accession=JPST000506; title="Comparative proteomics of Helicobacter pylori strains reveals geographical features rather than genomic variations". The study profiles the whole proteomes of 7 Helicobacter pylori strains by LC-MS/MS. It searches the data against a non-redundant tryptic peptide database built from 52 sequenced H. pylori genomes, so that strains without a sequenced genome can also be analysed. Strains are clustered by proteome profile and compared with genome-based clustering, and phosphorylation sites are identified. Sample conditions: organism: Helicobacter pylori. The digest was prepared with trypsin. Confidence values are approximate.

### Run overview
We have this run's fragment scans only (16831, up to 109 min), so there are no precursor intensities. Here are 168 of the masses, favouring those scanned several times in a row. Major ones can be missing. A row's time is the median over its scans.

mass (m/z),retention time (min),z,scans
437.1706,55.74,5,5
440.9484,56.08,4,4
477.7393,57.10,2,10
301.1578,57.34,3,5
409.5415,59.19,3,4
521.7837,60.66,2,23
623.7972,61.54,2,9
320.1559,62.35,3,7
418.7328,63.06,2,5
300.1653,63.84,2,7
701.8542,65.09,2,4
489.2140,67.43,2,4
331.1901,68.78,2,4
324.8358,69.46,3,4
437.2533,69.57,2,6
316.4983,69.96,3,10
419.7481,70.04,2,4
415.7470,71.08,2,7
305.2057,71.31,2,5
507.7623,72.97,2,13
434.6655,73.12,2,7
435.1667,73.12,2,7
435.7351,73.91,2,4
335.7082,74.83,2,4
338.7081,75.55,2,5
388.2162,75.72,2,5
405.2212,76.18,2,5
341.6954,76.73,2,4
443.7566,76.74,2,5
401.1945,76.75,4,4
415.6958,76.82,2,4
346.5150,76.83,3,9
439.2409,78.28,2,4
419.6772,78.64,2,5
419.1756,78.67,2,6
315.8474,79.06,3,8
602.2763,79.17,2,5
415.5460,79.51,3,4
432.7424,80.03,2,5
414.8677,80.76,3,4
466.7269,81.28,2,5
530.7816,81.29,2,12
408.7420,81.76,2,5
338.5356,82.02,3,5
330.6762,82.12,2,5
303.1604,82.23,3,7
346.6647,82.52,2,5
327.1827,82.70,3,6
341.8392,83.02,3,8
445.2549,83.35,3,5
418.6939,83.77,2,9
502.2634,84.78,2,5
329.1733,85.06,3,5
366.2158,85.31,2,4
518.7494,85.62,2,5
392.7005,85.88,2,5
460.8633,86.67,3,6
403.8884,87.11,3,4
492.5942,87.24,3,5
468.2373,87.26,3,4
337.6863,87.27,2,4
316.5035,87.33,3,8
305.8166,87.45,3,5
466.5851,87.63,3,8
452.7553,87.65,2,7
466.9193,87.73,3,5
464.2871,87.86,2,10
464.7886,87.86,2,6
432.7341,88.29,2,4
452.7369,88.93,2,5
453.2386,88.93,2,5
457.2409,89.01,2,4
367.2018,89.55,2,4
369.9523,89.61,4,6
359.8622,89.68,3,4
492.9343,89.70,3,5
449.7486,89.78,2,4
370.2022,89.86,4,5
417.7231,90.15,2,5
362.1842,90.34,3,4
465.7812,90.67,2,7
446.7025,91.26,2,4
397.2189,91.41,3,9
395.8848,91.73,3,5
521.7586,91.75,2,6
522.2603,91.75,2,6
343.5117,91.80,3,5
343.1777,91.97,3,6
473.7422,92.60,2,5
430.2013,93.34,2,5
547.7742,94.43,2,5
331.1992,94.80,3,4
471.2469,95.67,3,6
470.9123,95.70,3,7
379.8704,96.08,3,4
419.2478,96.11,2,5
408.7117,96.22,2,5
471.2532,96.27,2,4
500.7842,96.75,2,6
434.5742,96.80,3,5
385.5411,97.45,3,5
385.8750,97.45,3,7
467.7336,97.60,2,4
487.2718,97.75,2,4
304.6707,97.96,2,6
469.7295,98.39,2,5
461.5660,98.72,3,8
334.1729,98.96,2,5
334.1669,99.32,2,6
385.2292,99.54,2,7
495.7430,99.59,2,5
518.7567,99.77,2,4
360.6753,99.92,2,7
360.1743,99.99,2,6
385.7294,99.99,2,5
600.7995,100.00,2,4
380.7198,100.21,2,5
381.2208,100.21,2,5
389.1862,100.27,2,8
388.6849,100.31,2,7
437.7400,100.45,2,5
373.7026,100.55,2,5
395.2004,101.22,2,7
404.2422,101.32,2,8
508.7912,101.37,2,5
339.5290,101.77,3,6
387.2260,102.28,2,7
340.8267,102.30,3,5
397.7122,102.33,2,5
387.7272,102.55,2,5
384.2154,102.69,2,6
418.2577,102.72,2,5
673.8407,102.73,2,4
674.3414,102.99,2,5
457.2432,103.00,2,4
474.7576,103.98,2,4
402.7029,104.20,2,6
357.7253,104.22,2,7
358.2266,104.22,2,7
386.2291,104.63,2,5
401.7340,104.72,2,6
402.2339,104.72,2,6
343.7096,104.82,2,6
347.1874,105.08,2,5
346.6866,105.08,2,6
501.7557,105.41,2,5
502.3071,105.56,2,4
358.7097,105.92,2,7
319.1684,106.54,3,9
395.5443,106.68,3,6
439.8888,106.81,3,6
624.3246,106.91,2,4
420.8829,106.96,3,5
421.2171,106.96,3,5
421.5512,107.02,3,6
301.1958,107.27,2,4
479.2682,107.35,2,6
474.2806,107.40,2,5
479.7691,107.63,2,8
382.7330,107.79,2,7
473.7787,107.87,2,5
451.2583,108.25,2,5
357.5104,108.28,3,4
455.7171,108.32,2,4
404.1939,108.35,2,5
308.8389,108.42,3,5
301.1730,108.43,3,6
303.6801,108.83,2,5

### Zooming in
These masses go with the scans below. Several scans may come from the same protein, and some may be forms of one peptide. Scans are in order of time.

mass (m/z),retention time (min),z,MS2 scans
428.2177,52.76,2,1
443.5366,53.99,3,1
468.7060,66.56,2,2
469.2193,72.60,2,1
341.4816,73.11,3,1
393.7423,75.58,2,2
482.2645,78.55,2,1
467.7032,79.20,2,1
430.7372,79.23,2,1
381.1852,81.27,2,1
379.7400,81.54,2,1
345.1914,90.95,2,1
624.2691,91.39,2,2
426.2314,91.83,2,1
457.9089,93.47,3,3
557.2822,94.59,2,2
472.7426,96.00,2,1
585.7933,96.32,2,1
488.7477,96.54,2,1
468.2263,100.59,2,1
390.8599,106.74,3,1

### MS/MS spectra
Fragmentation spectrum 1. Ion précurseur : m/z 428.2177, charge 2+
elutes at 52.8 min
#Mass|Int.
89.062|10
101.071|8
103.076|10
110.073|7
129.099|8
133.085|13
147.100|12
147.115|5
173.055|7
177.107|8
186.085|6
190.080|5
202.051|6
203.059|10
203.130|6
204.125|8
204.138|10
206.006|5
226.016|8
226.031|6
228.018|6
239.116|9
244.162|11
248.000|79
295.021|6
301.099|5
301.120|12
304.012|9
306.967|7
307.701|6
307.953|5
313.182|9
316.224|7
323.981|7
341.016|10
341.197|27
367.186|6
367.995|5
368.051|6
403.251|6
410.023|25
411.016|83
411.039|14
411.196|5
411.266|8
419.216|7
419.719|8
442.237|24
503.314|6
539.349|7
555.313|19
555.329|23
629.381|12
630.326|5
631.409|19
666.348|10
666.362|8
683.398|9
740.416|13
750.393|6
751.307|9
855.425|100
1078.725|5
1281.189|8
Best hit: DGQITHGK - confident
Interpreted peaks: 147.115 y1, 204.138 y2, 341.197 y3, 442.237 y4, 555.329 y5, 683.398 y6, 740.416 y7, 173.055 b2, 301.120 b3, 666.362 y6-NH3, 419.216 p-H2O++, 419.719 p-NH3++, 101.071 Imm-Q, 110.073 Imm-H

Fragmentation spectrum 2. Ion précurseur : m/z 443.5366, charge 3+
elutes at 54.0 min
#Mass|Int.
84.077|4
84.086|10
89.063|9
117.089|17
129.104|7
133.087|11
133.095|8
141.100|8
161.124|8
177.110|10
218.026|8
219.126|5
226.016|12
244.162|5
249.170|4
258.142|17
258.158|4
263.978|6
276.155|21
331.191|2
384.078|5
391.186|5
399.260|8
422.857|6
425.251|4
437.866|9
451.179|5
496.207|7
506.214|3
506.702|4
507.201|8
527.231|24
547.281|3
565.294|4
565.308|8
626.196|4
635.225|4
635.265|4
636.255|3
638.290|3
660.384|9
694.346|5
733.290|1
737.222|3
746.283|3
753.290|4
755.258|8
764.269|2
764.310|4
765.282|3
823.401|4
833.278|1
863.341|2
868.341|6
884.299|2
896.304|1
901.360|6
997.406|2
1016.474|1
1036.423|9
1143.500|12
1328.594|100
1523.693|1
Best hit: (cam)-KIEHEEDDEK - leaning
Interpreted peaks: 276.155 y2, 391.186 y3, 506.214 y4, 635.265 y5, 764.310 y6, 901.360 y7, 451.179 y7++, 1143.500 y9, 565.308 b4, 694.346 b5, 823.401 b6, 527.231 b8++, 129.104 y1-H2O, 258.142 y2-H2O, 746.283 y6-H2O, 506.702 y8-H2O++, 507.201 y8-NH3++, 141.100 b2-H2O++, 1036.423 b8-NH3, 437.866 p-NH3+++

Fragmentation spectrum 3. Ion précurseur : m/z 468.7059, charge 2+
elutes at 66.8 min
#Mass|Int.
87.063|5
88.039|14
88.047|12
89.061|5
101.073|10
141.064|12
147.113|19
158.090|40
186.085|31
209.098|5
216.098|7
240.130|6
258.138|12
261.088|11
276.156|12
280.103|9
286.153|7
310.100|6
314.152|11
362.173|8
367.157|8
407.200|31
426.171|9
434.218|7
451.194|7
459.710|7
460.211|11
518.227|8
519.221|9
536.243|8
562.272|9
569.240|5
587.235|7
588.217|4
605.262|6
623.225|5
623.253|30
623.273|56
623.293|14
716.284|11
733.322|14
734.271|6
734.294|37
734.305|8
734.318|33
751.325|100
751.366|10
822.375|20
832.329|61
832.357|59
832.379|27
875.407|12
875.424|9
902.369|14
Best hit: NAQSEMEK - confident
Interpreted peaks: 147.113 y1, 276.156 y2, 407.200 y3, 536.243 y4, 623.273 y5, 751.325 y6, 822.375 y7, 186.085 b2, 314.152 b3, 518.227 y4-H2O, 519.221 y4-NH3, 605.262 y5-H2O, 733.322 y6-H2O, 734.305 y6-NH3, 367.157 y6-H2O++, 158.090 a2, 286.153 a3, 459.710 p-H2O++, 216.098 int QS

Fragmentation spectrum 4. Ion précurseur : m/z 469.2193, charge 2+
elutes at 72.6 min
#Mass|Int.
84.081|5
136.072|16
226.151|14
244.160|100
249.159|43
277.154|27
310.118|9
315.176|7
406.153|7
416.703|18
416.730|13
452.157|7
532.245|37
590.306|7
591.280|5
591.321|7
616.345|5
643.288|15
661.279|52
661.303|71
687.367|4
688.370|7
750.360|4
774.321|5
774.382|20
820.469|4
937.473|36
Best hit: YIENNER - fairly confident
Interpreted peaks: 532.245 y4, 661.279 y5, 774.382 y6, 277.154 b2, 643.288 y5-H2O, 249.159 a2

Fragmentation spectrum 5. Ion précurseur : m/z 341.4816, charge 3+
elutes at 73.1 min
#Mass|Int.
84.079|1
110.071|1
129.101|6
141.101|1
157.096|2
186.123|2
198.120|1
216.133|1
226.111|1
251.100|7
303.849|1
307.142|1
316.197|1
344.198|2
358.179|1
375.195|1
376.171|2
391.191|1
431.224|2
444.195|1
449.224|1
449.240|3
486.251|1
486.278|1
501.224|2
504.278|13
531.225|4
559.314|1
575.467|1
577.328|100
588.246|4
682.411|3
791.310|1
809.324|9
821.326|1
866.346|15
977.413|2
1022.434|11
Best hit: GVDYSH(cam)C(cam)K - doubtful; (cam)-GVDYSHC(cam)K - doubtful
Interpreted peaks, taking the likeliest candidate: 307.142 y2, 501.224 y3, 588.246 y4, 866.346 y6, 157.096 b2, 129.101 a2, 1022.434 p, 84.079 Imm-K-NH3, 110.071 Imm-H

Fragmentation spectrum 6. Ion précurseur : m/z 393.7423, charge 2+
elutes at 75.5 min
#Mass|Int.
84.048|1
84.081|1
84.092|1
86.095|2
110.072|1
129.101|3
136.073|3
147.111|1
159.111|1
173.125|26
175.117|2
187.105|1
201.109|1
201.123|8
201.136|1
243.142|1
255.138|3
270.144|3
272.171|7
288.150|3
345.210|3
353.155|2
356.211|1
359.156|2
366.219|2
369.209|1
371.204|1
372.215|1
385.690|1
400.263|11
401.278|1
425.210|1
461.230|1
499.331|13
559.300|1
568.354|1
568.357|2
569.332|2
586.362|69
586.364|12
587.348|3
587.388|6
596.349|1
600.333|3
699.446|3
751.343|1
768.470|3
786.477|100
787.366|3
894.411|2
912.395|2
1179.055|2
Best hit: SLSVKPR - confident
Interpreted peaks: 175.117 y1, 272.171 y2, 400.263 y3, 499.331 y4, 586.364 y5, 699.446 y6, 201.123 b2, 288.150 b3, 568.357 y5-H2O, 569.332 y5-NH3, 270.144 b3-H2O, 369.209 b4-H2O, 173.125 a2, 786.477 p, 84.081 Imm-K-NH3, 86.095 Imm-L/I

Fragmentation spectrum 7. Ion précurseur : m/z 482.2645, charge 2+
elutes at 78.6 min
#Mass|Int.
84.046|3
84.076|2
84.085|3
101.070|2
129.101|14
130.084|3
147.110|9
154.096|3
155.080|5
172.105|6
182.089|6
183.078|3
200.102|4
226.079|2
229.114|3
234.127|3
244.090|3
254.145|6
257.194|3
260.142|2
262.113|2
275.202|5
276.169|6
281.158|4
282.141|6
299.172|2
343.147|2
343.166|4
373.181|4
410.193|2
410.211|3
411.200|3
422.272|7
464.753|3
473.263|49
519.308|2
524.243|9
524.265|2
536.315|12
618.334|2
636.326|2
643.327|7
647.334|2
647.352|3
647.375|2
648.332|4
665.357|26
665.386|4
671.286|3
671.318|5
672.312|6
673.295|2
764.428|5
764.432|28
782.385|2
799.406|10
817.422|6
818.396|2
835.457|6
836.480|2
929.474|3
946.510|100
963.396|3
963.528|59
Best hit: QAVENFKK - confident
Interpreted peaks: 147.110 y1, 275.202 y2, 422.272 y3, 536.315 y4, 665.357 y5, 764.432 y6, 835.457 y7, 200.102 b2, 299.172 b3, 817.422 b7, 129.101 y1-H2O, 130.084 y1-NH3, 257.194 y2-H2O, 647.352 y5-H2O, 648.332 y5-NH3, 182.089 b2-H2O, 183.078 b2-NH3, 281.158 b3-H2O, 282.141 b3-NH3, 410.211 b4-H2O, 524.243 b5-H2O, 671.318 b6-H2O, 799.406 b7-H2O, 101.070 a1, 172.105 a2, 473.263 p-H2O++, 226.079 int EN-H2O, 244.090 int EN, 276.169 int FK

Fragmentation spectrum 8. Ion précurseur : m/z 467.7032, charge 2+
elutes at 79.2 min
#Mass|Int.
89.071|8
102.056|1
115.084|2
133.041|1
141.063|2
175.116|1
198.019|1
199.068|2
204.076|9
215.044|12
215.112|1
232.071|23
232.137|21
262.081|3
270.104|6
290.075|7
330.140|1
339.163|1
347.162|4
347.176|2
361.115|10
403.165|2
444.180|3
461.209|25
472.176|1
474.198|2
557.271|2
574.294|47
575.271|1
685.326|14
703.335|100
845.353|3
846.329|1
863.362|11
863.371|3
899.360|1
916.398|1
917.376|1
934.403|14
Best hit: AC(cam)ELNDGR - confident
Interpreted peaks: 175.116 y1, 232.137 y2, 347.162 y3, 461.209 y4, 574.294 y5, 703.335 y6, 863.371 y7, 232.071 b2, 361.115 b3, 474.198 b4, 215.112 y2-NH3, 330.140 y3-NH3, 444.180 y4-NH3, 557.271 y5-NH3, 685.326 y6-H2O, 845.353 y7-H2O, 846.329 y7-NH3, 204.076 a2, 934.403 p, 403.165 int C(cam)EL, 102.056 Imm-E, 133.041 Imm-C(cam)

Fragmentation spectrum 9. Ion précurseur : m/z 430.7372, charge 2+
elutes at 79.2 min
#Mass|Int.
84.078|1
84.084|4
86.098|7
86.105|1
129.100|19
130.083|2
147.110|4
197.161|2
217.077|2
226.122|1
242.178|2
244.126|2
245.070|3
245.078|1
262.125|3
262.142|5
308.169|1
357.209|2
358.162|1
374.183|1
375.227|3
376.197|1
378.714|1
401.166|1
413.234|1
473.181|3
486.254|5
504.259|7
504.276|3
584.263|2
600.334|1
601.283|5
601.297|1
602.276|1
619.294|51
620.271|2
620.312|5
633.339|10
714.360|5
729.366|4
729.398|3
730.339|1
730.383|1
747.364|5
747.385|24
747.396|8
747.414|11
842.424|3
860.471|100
Best hit: IKDELDK - confident
Interpreted peaks: 147.110 y1, 262.142 y2, 375.227 y3, 504.259 y4, 619.294 y5, 747.385 y6, 357.209 b3, 486.254 b4, 714.360 b6, 244.126 y2-H2O, 601.283 y5-H2O, 602.276 y5-NH3, 729.366 y6-H2O, 860.471 p, 358.162 int DEL, 86.098 Imm-L/I

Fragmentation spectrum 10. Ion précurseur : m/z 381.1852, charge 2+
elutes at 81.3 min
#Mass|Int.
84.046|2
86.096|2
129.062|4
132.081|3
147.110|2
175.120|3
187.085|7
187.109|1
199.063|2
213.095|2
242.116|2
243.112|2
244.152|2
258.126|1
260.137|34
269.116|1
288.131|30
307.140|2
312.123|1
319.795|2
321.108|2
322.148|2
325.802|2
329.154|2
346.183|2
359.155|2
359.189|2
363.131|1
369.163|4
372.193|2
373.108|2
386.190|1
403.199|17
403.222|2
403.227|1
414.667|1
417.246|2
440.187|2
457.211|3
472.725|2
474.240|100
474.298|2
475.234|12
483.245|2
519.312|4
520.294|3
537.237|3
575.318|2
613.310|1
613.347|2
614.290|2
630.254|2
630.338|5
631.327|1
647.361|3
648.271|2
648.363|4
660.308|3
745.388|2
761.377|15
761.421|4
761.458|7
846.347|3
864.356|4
Best hit: TWAGGNR - fairly confident
Interpreted peaks: 175.120 y1, 346.183 y3, 403.199 y4, 474.240 y5, 288.131 b2, 329.154 y3-NH3, 457.211 y5-NH3, 322.148 y6-NH3++, 260.137 a2

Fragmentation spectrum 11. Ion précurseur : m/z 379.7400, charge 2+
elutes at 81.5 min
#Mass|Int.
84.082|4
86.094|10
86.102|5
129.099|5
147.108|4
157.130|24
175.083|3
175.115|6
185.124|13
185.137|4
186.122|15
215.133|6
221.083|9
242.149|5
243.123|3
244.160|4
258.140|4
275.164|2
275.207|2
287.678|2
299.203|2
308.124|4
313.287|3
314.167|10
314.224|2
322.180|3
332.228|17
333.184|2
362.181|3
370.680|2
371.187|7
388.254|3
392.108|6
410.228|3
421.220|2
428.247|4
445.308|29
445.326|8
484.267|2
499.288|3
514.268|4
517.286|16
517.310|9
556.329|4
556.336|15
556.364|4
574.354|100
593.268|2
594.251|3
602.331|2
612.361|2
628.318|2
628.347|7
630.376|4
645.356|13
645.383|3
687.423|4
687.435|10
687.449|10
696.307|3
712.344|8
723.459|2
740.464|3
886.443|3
Best hit: ALEIGKK - confident
Interpreted peaks: 275.207 y2, 332.228 y3, 445.308 y4, 574.354 y5, 287.678 y5++, 687.435 y6, 185.124 b2, 314.167 b3, 484.267 b5, 612.361 b6, 129.099 y1-H2O, 556.336 y5-H2O, 157.130 a2, 186.122 int GK, 299.203 int IGK, 428.247 int EIGK, 86.094 Imm-L/I

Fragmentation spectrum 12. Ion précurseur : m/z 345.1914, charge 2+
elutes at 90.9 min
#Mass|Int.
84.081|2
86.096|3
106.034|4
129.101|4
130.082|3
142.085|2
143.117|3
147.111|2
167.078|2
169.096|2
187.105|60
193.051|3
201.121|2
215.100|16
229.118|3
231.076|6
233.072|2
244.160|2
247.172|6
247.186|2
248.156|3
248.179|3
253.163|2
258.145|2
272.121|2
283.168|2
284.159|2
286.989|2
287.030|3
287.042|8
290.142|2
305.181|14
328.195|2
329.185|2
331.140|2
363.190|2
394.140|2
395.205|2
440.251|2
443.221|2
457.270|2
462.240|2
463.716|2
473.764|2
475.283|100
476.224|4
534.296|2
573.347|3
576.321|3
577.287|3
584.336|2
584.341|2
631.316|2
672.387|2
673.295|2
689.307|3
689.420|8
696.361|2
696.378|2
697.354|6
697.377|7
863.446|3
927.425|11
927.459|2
Best hit: DVGIGTK - fairly confident
Interpreted peaks: 147.111 y1, 248.156 y2, 305.181 y3, 475.283 y5, 215.100 b2, 272.121 b3, 129.101 y1-H2O, 201.121 y4-NH3++, 457.270 y5-H2O, 187.105 a2, 86.096 Imm-L/I

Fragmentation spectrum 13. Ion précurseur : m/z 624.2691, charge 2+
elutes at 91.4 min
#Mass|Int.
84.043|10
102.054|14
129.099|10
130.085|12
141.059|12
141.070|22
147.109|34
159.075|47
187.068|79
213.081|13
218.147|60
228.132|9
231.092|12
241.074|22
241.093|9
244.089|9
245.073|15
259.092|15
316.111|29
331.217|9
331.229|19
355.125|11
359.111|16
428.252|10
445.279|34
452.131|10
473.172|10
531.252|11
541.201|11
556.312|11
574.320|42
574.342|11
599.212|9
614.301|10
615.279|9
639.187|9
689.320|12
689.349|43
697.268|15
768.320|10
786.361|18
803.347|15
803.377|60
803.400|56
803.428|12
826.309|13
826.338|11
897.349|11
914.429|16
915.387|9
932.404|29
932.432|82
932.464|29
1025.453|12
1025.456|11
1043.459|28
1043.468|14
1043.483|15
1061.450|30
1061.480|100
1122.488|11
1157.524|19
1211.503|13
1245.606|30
Best hit: GEEENDENLAK - confident
Interpreted peaks: 218.147 y2, 331.229 y3, 445.279 y4, 574.320 y5, 689.349 y6, 803.400 y7, 932.432 y8, 1061.480 y9, 316.111 b3, 130.085 y1-NH3, 428.252 y4-NH3, 556.312 y5-H2O, 786.361 y7-NH3, 914.429 y8-H2O, 1043.468 y9-H2O, 159.075 a2, 615.279 p-H2O++, 259.092 int EE, 84.043 Imm-E-H2O, 102.054 Imm-E

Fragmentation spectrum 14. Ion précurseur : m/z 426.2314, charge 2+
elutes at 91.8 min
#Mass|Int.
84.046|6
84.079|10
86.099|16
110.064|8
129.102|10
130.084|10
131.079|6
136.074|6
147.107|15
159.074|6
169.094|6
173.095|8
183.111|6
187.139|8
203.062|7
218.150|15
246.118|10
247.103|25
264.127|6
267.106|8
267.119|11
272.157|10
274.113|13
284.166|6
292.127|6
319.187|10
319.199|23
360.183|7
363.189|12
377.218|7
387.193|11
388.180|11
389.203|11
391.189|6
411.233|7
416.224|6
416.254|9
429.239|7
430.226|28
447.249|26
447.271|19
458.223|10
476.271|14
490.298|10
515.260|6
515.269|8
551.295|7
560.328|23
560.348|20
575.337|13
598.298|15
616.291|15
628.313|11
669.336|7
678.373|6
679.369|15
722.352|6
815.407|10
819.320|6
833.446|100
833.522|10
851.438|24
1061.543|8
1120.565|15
Best hit: QYLQTAK - fairly confident
Interpreted peaks: 218.150 y2, 319.199 y3, 447.249 y4, 560.348 y5, 292.127 b2, 129.102 y1-H2O, 130.084 y1-NH3, 429.239 y4-H2O, 430.226 y4-NH3, 272.157 y5-NH3++, 388.180 b3-NH3, 515.260 b4-H2O, 377.218 a3, 84.046 Imm-Q-NH3, 86.099 Imm-L/I, 136.074 Imm-Y

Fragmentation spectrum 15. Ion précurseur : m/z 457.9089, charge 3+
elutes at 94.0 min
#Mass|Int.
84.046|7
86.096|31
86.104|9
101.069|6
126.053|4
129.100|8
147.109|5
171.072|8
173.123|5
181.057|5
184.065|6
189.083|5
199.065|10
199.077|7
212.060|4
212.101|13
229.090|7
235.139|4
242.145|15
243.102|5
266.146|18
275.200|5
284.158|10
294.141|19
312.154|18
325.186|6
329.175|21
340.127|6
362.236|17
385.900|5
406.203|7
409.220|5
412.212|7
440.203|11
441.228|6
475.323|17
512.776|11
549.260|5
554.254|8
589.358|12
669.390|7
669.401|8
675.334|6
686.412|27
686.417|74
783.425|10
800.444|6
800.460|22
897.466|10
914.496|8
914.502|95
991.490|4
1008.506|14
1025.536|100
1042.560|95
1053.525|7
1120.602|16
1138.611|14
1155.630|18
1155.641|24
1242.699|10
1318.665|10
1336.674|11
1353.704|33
Best hit: ESLQNNPNLSKK - confident
Interpreted peaks: 362.236 y3, 475.323 y4, 686.417 y6, 800.460 y7, 914.502 y8, 1042.560 y9, 1155.641 y10, 669.390 y6-NH3, 1025.536 y9-NH3, 512.776 y9-H2O++, 1138.611 y10-NH3, 312.154 b3-H2O, 554.254 b5-H2O, 212.101 int NP, 229.090 int NN, 325.186 int PNL, 84.046 Imm-E-H2O, 86.096 Imm-L/I, 101.069 Imm-Q

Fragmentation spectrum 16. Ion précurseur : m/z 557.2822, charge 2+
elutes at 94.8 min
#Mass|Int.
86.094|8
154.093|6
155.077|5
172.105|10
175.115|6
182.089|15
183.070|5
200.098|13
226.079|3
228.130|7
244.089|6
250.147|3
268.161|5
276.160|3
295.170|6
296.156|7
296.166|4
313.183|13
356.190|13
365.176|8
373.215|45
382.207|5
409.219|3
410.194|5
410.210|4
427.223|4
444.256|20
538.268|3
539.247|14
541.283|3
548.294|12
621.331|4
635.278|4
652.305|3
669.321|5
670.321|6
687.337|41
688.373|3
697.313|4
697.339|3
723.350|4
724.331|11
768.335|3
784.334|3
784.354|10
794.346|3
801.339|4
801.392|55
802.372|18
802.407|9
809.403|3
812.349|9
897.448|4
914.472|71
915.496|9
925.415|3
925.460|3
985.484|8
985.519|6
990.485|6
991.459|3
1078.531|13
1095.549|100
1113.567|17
Best hit: QALNENAPTR - confident
Interpreted peaks: 373.215 y3, 444.256 y4, 687.337 y6, 801.392 y7, 914.472 y8, 985.519 y9, 313.183 b3, 427.223 b4, 670.321 b6, 356.190 y3-NH3, 541.283 y5-NH3, 669.321 y6-H2O, 784.354 y7-NH3, 897.448 y8-NH3, 182.089 b2-H2O, 296.156 b3-NH3, 409.219 b4-H2O, 410.210 b4-NH3, 538.268 b5-H2O, 539.247 b5-NH3, 652.305 b6-H2O, 723.350 b7-H2O, 724.331 b7-NH3, 1113.567 p, 86.094 Imm-L/I

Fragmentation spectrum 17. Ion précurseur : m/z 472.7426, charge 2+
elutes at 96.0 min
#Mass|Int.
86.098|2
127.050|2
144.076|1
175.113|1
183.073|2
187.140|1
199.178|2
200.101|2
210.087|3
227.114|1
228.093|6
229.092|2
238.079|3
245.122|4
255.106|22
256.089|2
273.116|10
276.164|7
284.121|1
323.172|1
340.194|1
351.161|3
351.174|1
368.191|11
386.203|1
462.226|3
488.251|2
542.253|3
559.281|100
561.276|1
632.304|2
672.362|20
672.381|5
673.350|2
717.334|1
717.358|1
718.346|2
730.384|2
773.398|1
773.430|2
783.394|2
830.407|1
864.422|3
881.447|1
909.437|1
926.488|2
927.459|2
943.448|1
Best hit: SANLNPSNK - tentative
Interpreted peaks: 559.281 y5, 672.362 y6, 273.116 b3, 386.203 b4, 542.253 y5-NH3, 255.106 b3-H2O, 256.089 b3-NH3, 368.191 b4-H2O, 245.122 a3, 86.098 Imm-L/I

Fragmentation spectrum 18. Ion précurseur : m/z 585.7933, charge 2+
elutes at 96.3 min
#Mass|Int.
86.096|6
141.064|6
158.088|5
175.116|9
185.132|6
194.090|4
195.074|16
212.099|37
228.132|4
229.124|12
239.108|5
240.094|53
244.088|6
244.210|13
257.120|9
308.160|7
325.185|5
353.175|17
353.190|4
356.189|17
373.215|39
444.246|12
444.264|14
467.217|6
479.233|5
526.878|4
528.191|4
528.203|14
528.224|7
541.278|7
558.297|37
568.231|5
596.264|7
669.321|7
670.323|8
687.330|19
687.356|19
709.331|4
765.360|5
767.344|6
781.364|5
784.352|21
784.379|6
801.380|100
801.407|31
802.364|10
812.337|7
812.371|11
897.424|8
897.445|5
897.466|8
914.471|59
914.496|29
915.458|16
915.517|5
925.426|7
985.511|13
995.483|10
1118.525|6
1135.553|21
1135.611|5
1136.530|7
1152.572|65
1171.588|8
Compared with scan 16, this peptide measures about 57.02 Da heavier. Recurring here: scan 16's y3, y4, y6, y7, y8 and y9.
Best hit: (cam)-QALNENAPTR - leaning
Interpreted peaks: 175.116 y1, 373.215 y3, 444.264 y4, 558.297 y5, 687.330 y6, 801.380 y7, 914.471 y8, 985.511 y9, 257.120 b2, 356.189 y3-NH3, 541.278 y5-NH3, 669.321 y6-H2O, 670.323 y6-NH3, 784.352 y7-NH3, 897.445 y8-NH3, 240.094 b2-NH3, 353.175 b3-NH3, 467.217 b4-NH3, 596.264 b5-NH3, 709.331 b6-H2O, 229.124 a2, 228.132 int LN, 86.096 Imm-L/I

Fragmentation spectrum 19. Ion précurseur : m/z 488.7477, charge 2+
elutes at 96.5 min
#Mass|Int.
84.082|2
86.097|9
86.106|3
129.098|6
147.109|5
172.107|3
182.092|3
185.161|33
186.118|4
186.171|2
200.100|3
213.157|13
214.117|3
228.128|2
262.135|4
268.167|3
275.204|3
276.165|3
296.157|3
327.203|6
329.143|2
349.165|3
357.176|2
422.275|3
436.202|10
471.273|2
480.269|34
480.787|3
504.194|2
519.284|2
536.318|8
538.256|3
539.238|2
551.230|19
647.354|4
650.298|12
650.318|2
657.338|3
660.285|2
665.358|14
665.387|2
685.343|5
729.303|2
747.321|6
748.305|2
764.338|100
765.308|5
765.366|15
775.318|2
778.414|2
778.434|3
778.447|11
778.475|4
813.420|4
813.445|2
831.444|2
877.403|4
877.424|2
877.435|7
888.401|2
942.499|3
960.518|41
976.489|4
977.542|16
Best hit: VINVDSSDK - confident
Interpreted peaks: 262.135 y2, 349.165 y3, 436.202 y4, 551.230 y5, 650.298 y6, 764.338 y7, 877.424 y8, 213.157 b2, 327.203 b3, 747.321 y7-NH3, 185.161 a2, 976.489 p, 214.117 int NV, 329.143 int NVD, 86.097 Imm-L/I

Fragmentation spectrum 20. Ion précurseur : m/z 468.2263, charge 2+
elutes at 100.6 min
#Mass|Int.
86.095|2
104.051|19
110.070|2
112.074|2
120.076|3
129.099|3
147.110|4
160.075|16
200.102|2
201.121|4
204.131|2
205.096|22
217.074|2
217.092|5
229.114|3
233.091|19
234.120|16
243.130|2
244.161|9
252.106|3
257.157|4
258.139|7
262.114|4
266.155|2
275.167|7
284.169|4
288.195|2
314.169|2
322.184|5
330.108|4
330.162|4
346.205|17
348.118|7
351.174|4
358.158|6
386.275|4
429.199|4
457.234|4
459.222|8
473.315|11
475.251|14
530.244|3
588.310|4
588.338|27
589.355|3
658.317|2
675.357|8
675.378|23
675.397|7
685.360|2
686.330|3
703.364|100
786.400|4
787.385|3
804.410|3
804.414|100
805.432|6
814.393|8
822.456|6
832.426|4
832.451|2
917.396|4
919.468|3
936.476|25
Best hit: MTDLEAQK - confident
Interpreted peaks: 147.110 y1, 275.167 y2, 346.205 y3, 475.251 y4, 588.338 y5, 703.364 y6, 804.410 y7, 233.091 b2, 348.118 b3, 257.157 y2-H2O, 258.139 y2-NH3, 457.234 y4-H2O, 685.360 y6-H2O, 686.330 y6-NH3, 786.400 y7-H2O, 787.385 y7-NH3, 330.108 b3-H2O, 205.096 a2, 459.222 p-H2O++, 314.169 int LEA, 330.162 int TDL, 358.158 int DLE, 429.199 int DLEA, 86.095 Imm-L/I, 104.051 Imm-M

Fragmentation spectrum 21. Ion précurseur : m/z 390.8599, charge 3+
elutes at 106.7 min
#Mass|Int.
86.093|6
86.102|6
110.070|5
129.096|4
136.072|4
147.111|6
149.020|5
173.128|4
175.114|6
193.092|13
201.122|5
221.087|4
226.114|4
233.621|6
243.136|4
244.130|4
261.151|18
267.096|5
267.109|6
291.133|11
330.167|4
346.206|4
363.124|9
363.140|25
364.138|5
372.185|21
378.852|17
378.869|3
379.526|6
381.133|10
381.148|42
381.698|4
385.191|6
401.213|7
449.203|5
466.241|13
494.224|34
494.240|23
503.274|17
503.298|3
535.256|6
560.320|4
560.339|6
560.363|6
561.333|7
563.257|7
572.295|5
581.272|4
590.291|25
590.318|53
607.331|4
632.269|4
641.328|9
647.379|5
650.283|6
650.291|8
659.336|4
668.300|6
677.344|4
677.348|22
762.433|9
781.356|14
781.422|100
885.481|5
Best hit: HENISSLENK - confident
Interpreted peaks: 147.111 y1, 261.151 y2, 503.274 y4, 590.318 y5, 677.348 y6, 267.109 b2, 381.148 b3, 494.240 b4, 581.272 b5, 291.133 b5++, 668.300 b6, 244.130 y2-NH3, 372.185 y3-H2O, 243.136 y4-H2O++, 572.295 y5-H2O, 659.336 y6-H2O, 330.167 y6-H2O++, 363.140 b3-H2O, 563.257 b5-H2O, 650.291 b6-H2O, 466.241 a4, 385.191 p-NH3+++, 173.128 int IS-CO, 201.122 int IS, 110.070 Imm-H

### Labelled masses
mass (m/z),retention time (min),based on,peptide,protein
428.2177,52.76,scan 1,DGQITHGK,Uncharacterized protein (A0A1A9HA58)
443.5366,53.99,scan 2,(cam)-KIEHEEDDEK (uncertain),"Lipoprotein (A0A7K1NZE9), if the peptide is right"
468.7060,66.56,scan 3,NAQSEMEK,porD
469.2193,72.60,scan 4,YIENNER,Membrane protein (A0A1A9HDM2)
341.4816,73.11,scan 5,GVDYSH(cam)C(cam)K (only a guess),"porD, if the peptide is right"
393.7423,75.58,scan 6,SLSVKPR,Membrane protein (A0A1A9HDM2)
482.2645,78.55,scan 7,QAVENFKK,hcpA
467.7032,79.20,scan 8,AC(cam)ELNDGR,hcpA
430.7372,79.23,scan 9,IKDELDK,SH3 domain-containing protein (A0A7K1NZ34)
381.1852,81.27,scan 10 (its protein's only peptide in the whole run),TWAGGNR,Toxin (A0A7K1P1H8) (rests on one peptide)
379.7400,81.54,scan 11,ALEIGKK,Disulfide bond formation protein B (A0ABD7CBW6)
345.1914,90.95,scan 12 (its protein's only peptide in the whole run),DVGIGTK,Cytochrome-c peroxidase (A0A438XQ41) (rests on one peptide)
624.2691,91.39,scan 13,GEEENDENLAK,pgk
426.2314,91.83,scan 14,QYLQTAK,UDP-N-acetylmuramoyl-tripeptide--D-alanyl-D-alanine ligase (A0A7K1P0S8)
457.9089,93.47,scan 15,ESLQNNPNLSKK,hypB
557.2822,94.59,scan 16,QALNENAPTR,pgk
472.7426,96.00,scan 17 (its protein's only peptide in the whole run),SANLNPSNK (only a guess),"Phage protein (A0A060CU20), if the peptide is right (rests on one peptide)"
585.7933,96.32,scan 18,(cam)-QALNENAPTR (uncertain),"pgk, if the peptide is right"
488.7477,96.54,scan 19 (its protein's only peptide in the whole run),VINVDSSDK,hpaA (rests on one peptide)
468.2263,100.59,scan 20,MTDLEAQK,secD
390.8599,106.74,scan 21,HENISSLENK,Uncharacterized protein (A0A1A9HA58)

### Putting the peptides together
- Scans 1 and 21: 2 peptides of Uncharacterized protein (AA973_07015, A0A1A9HA58). These scans cover residues 78-85 and 167-176 of its 225 residues.
- Scans 4 and 6: 2 peptides of Membrane protein (AA977_01415, A0A1A9HDM2). These scans cover residues 256-262 and 449-455 of its 527 residues.
- Scans 7 and 8: 2 peptides of Beta-lactamase (hcpA, A0AAE7P6U6). These scans cover residues 195-202 and 223-230 of its 252 residues.
- Scans 13 and 16: 2 peptides of Phosphoglycerate kinase (pgk, P56154). These scans cover residues 108-117 and 129-139 of its 402 residues. Scan 18 may belong here too.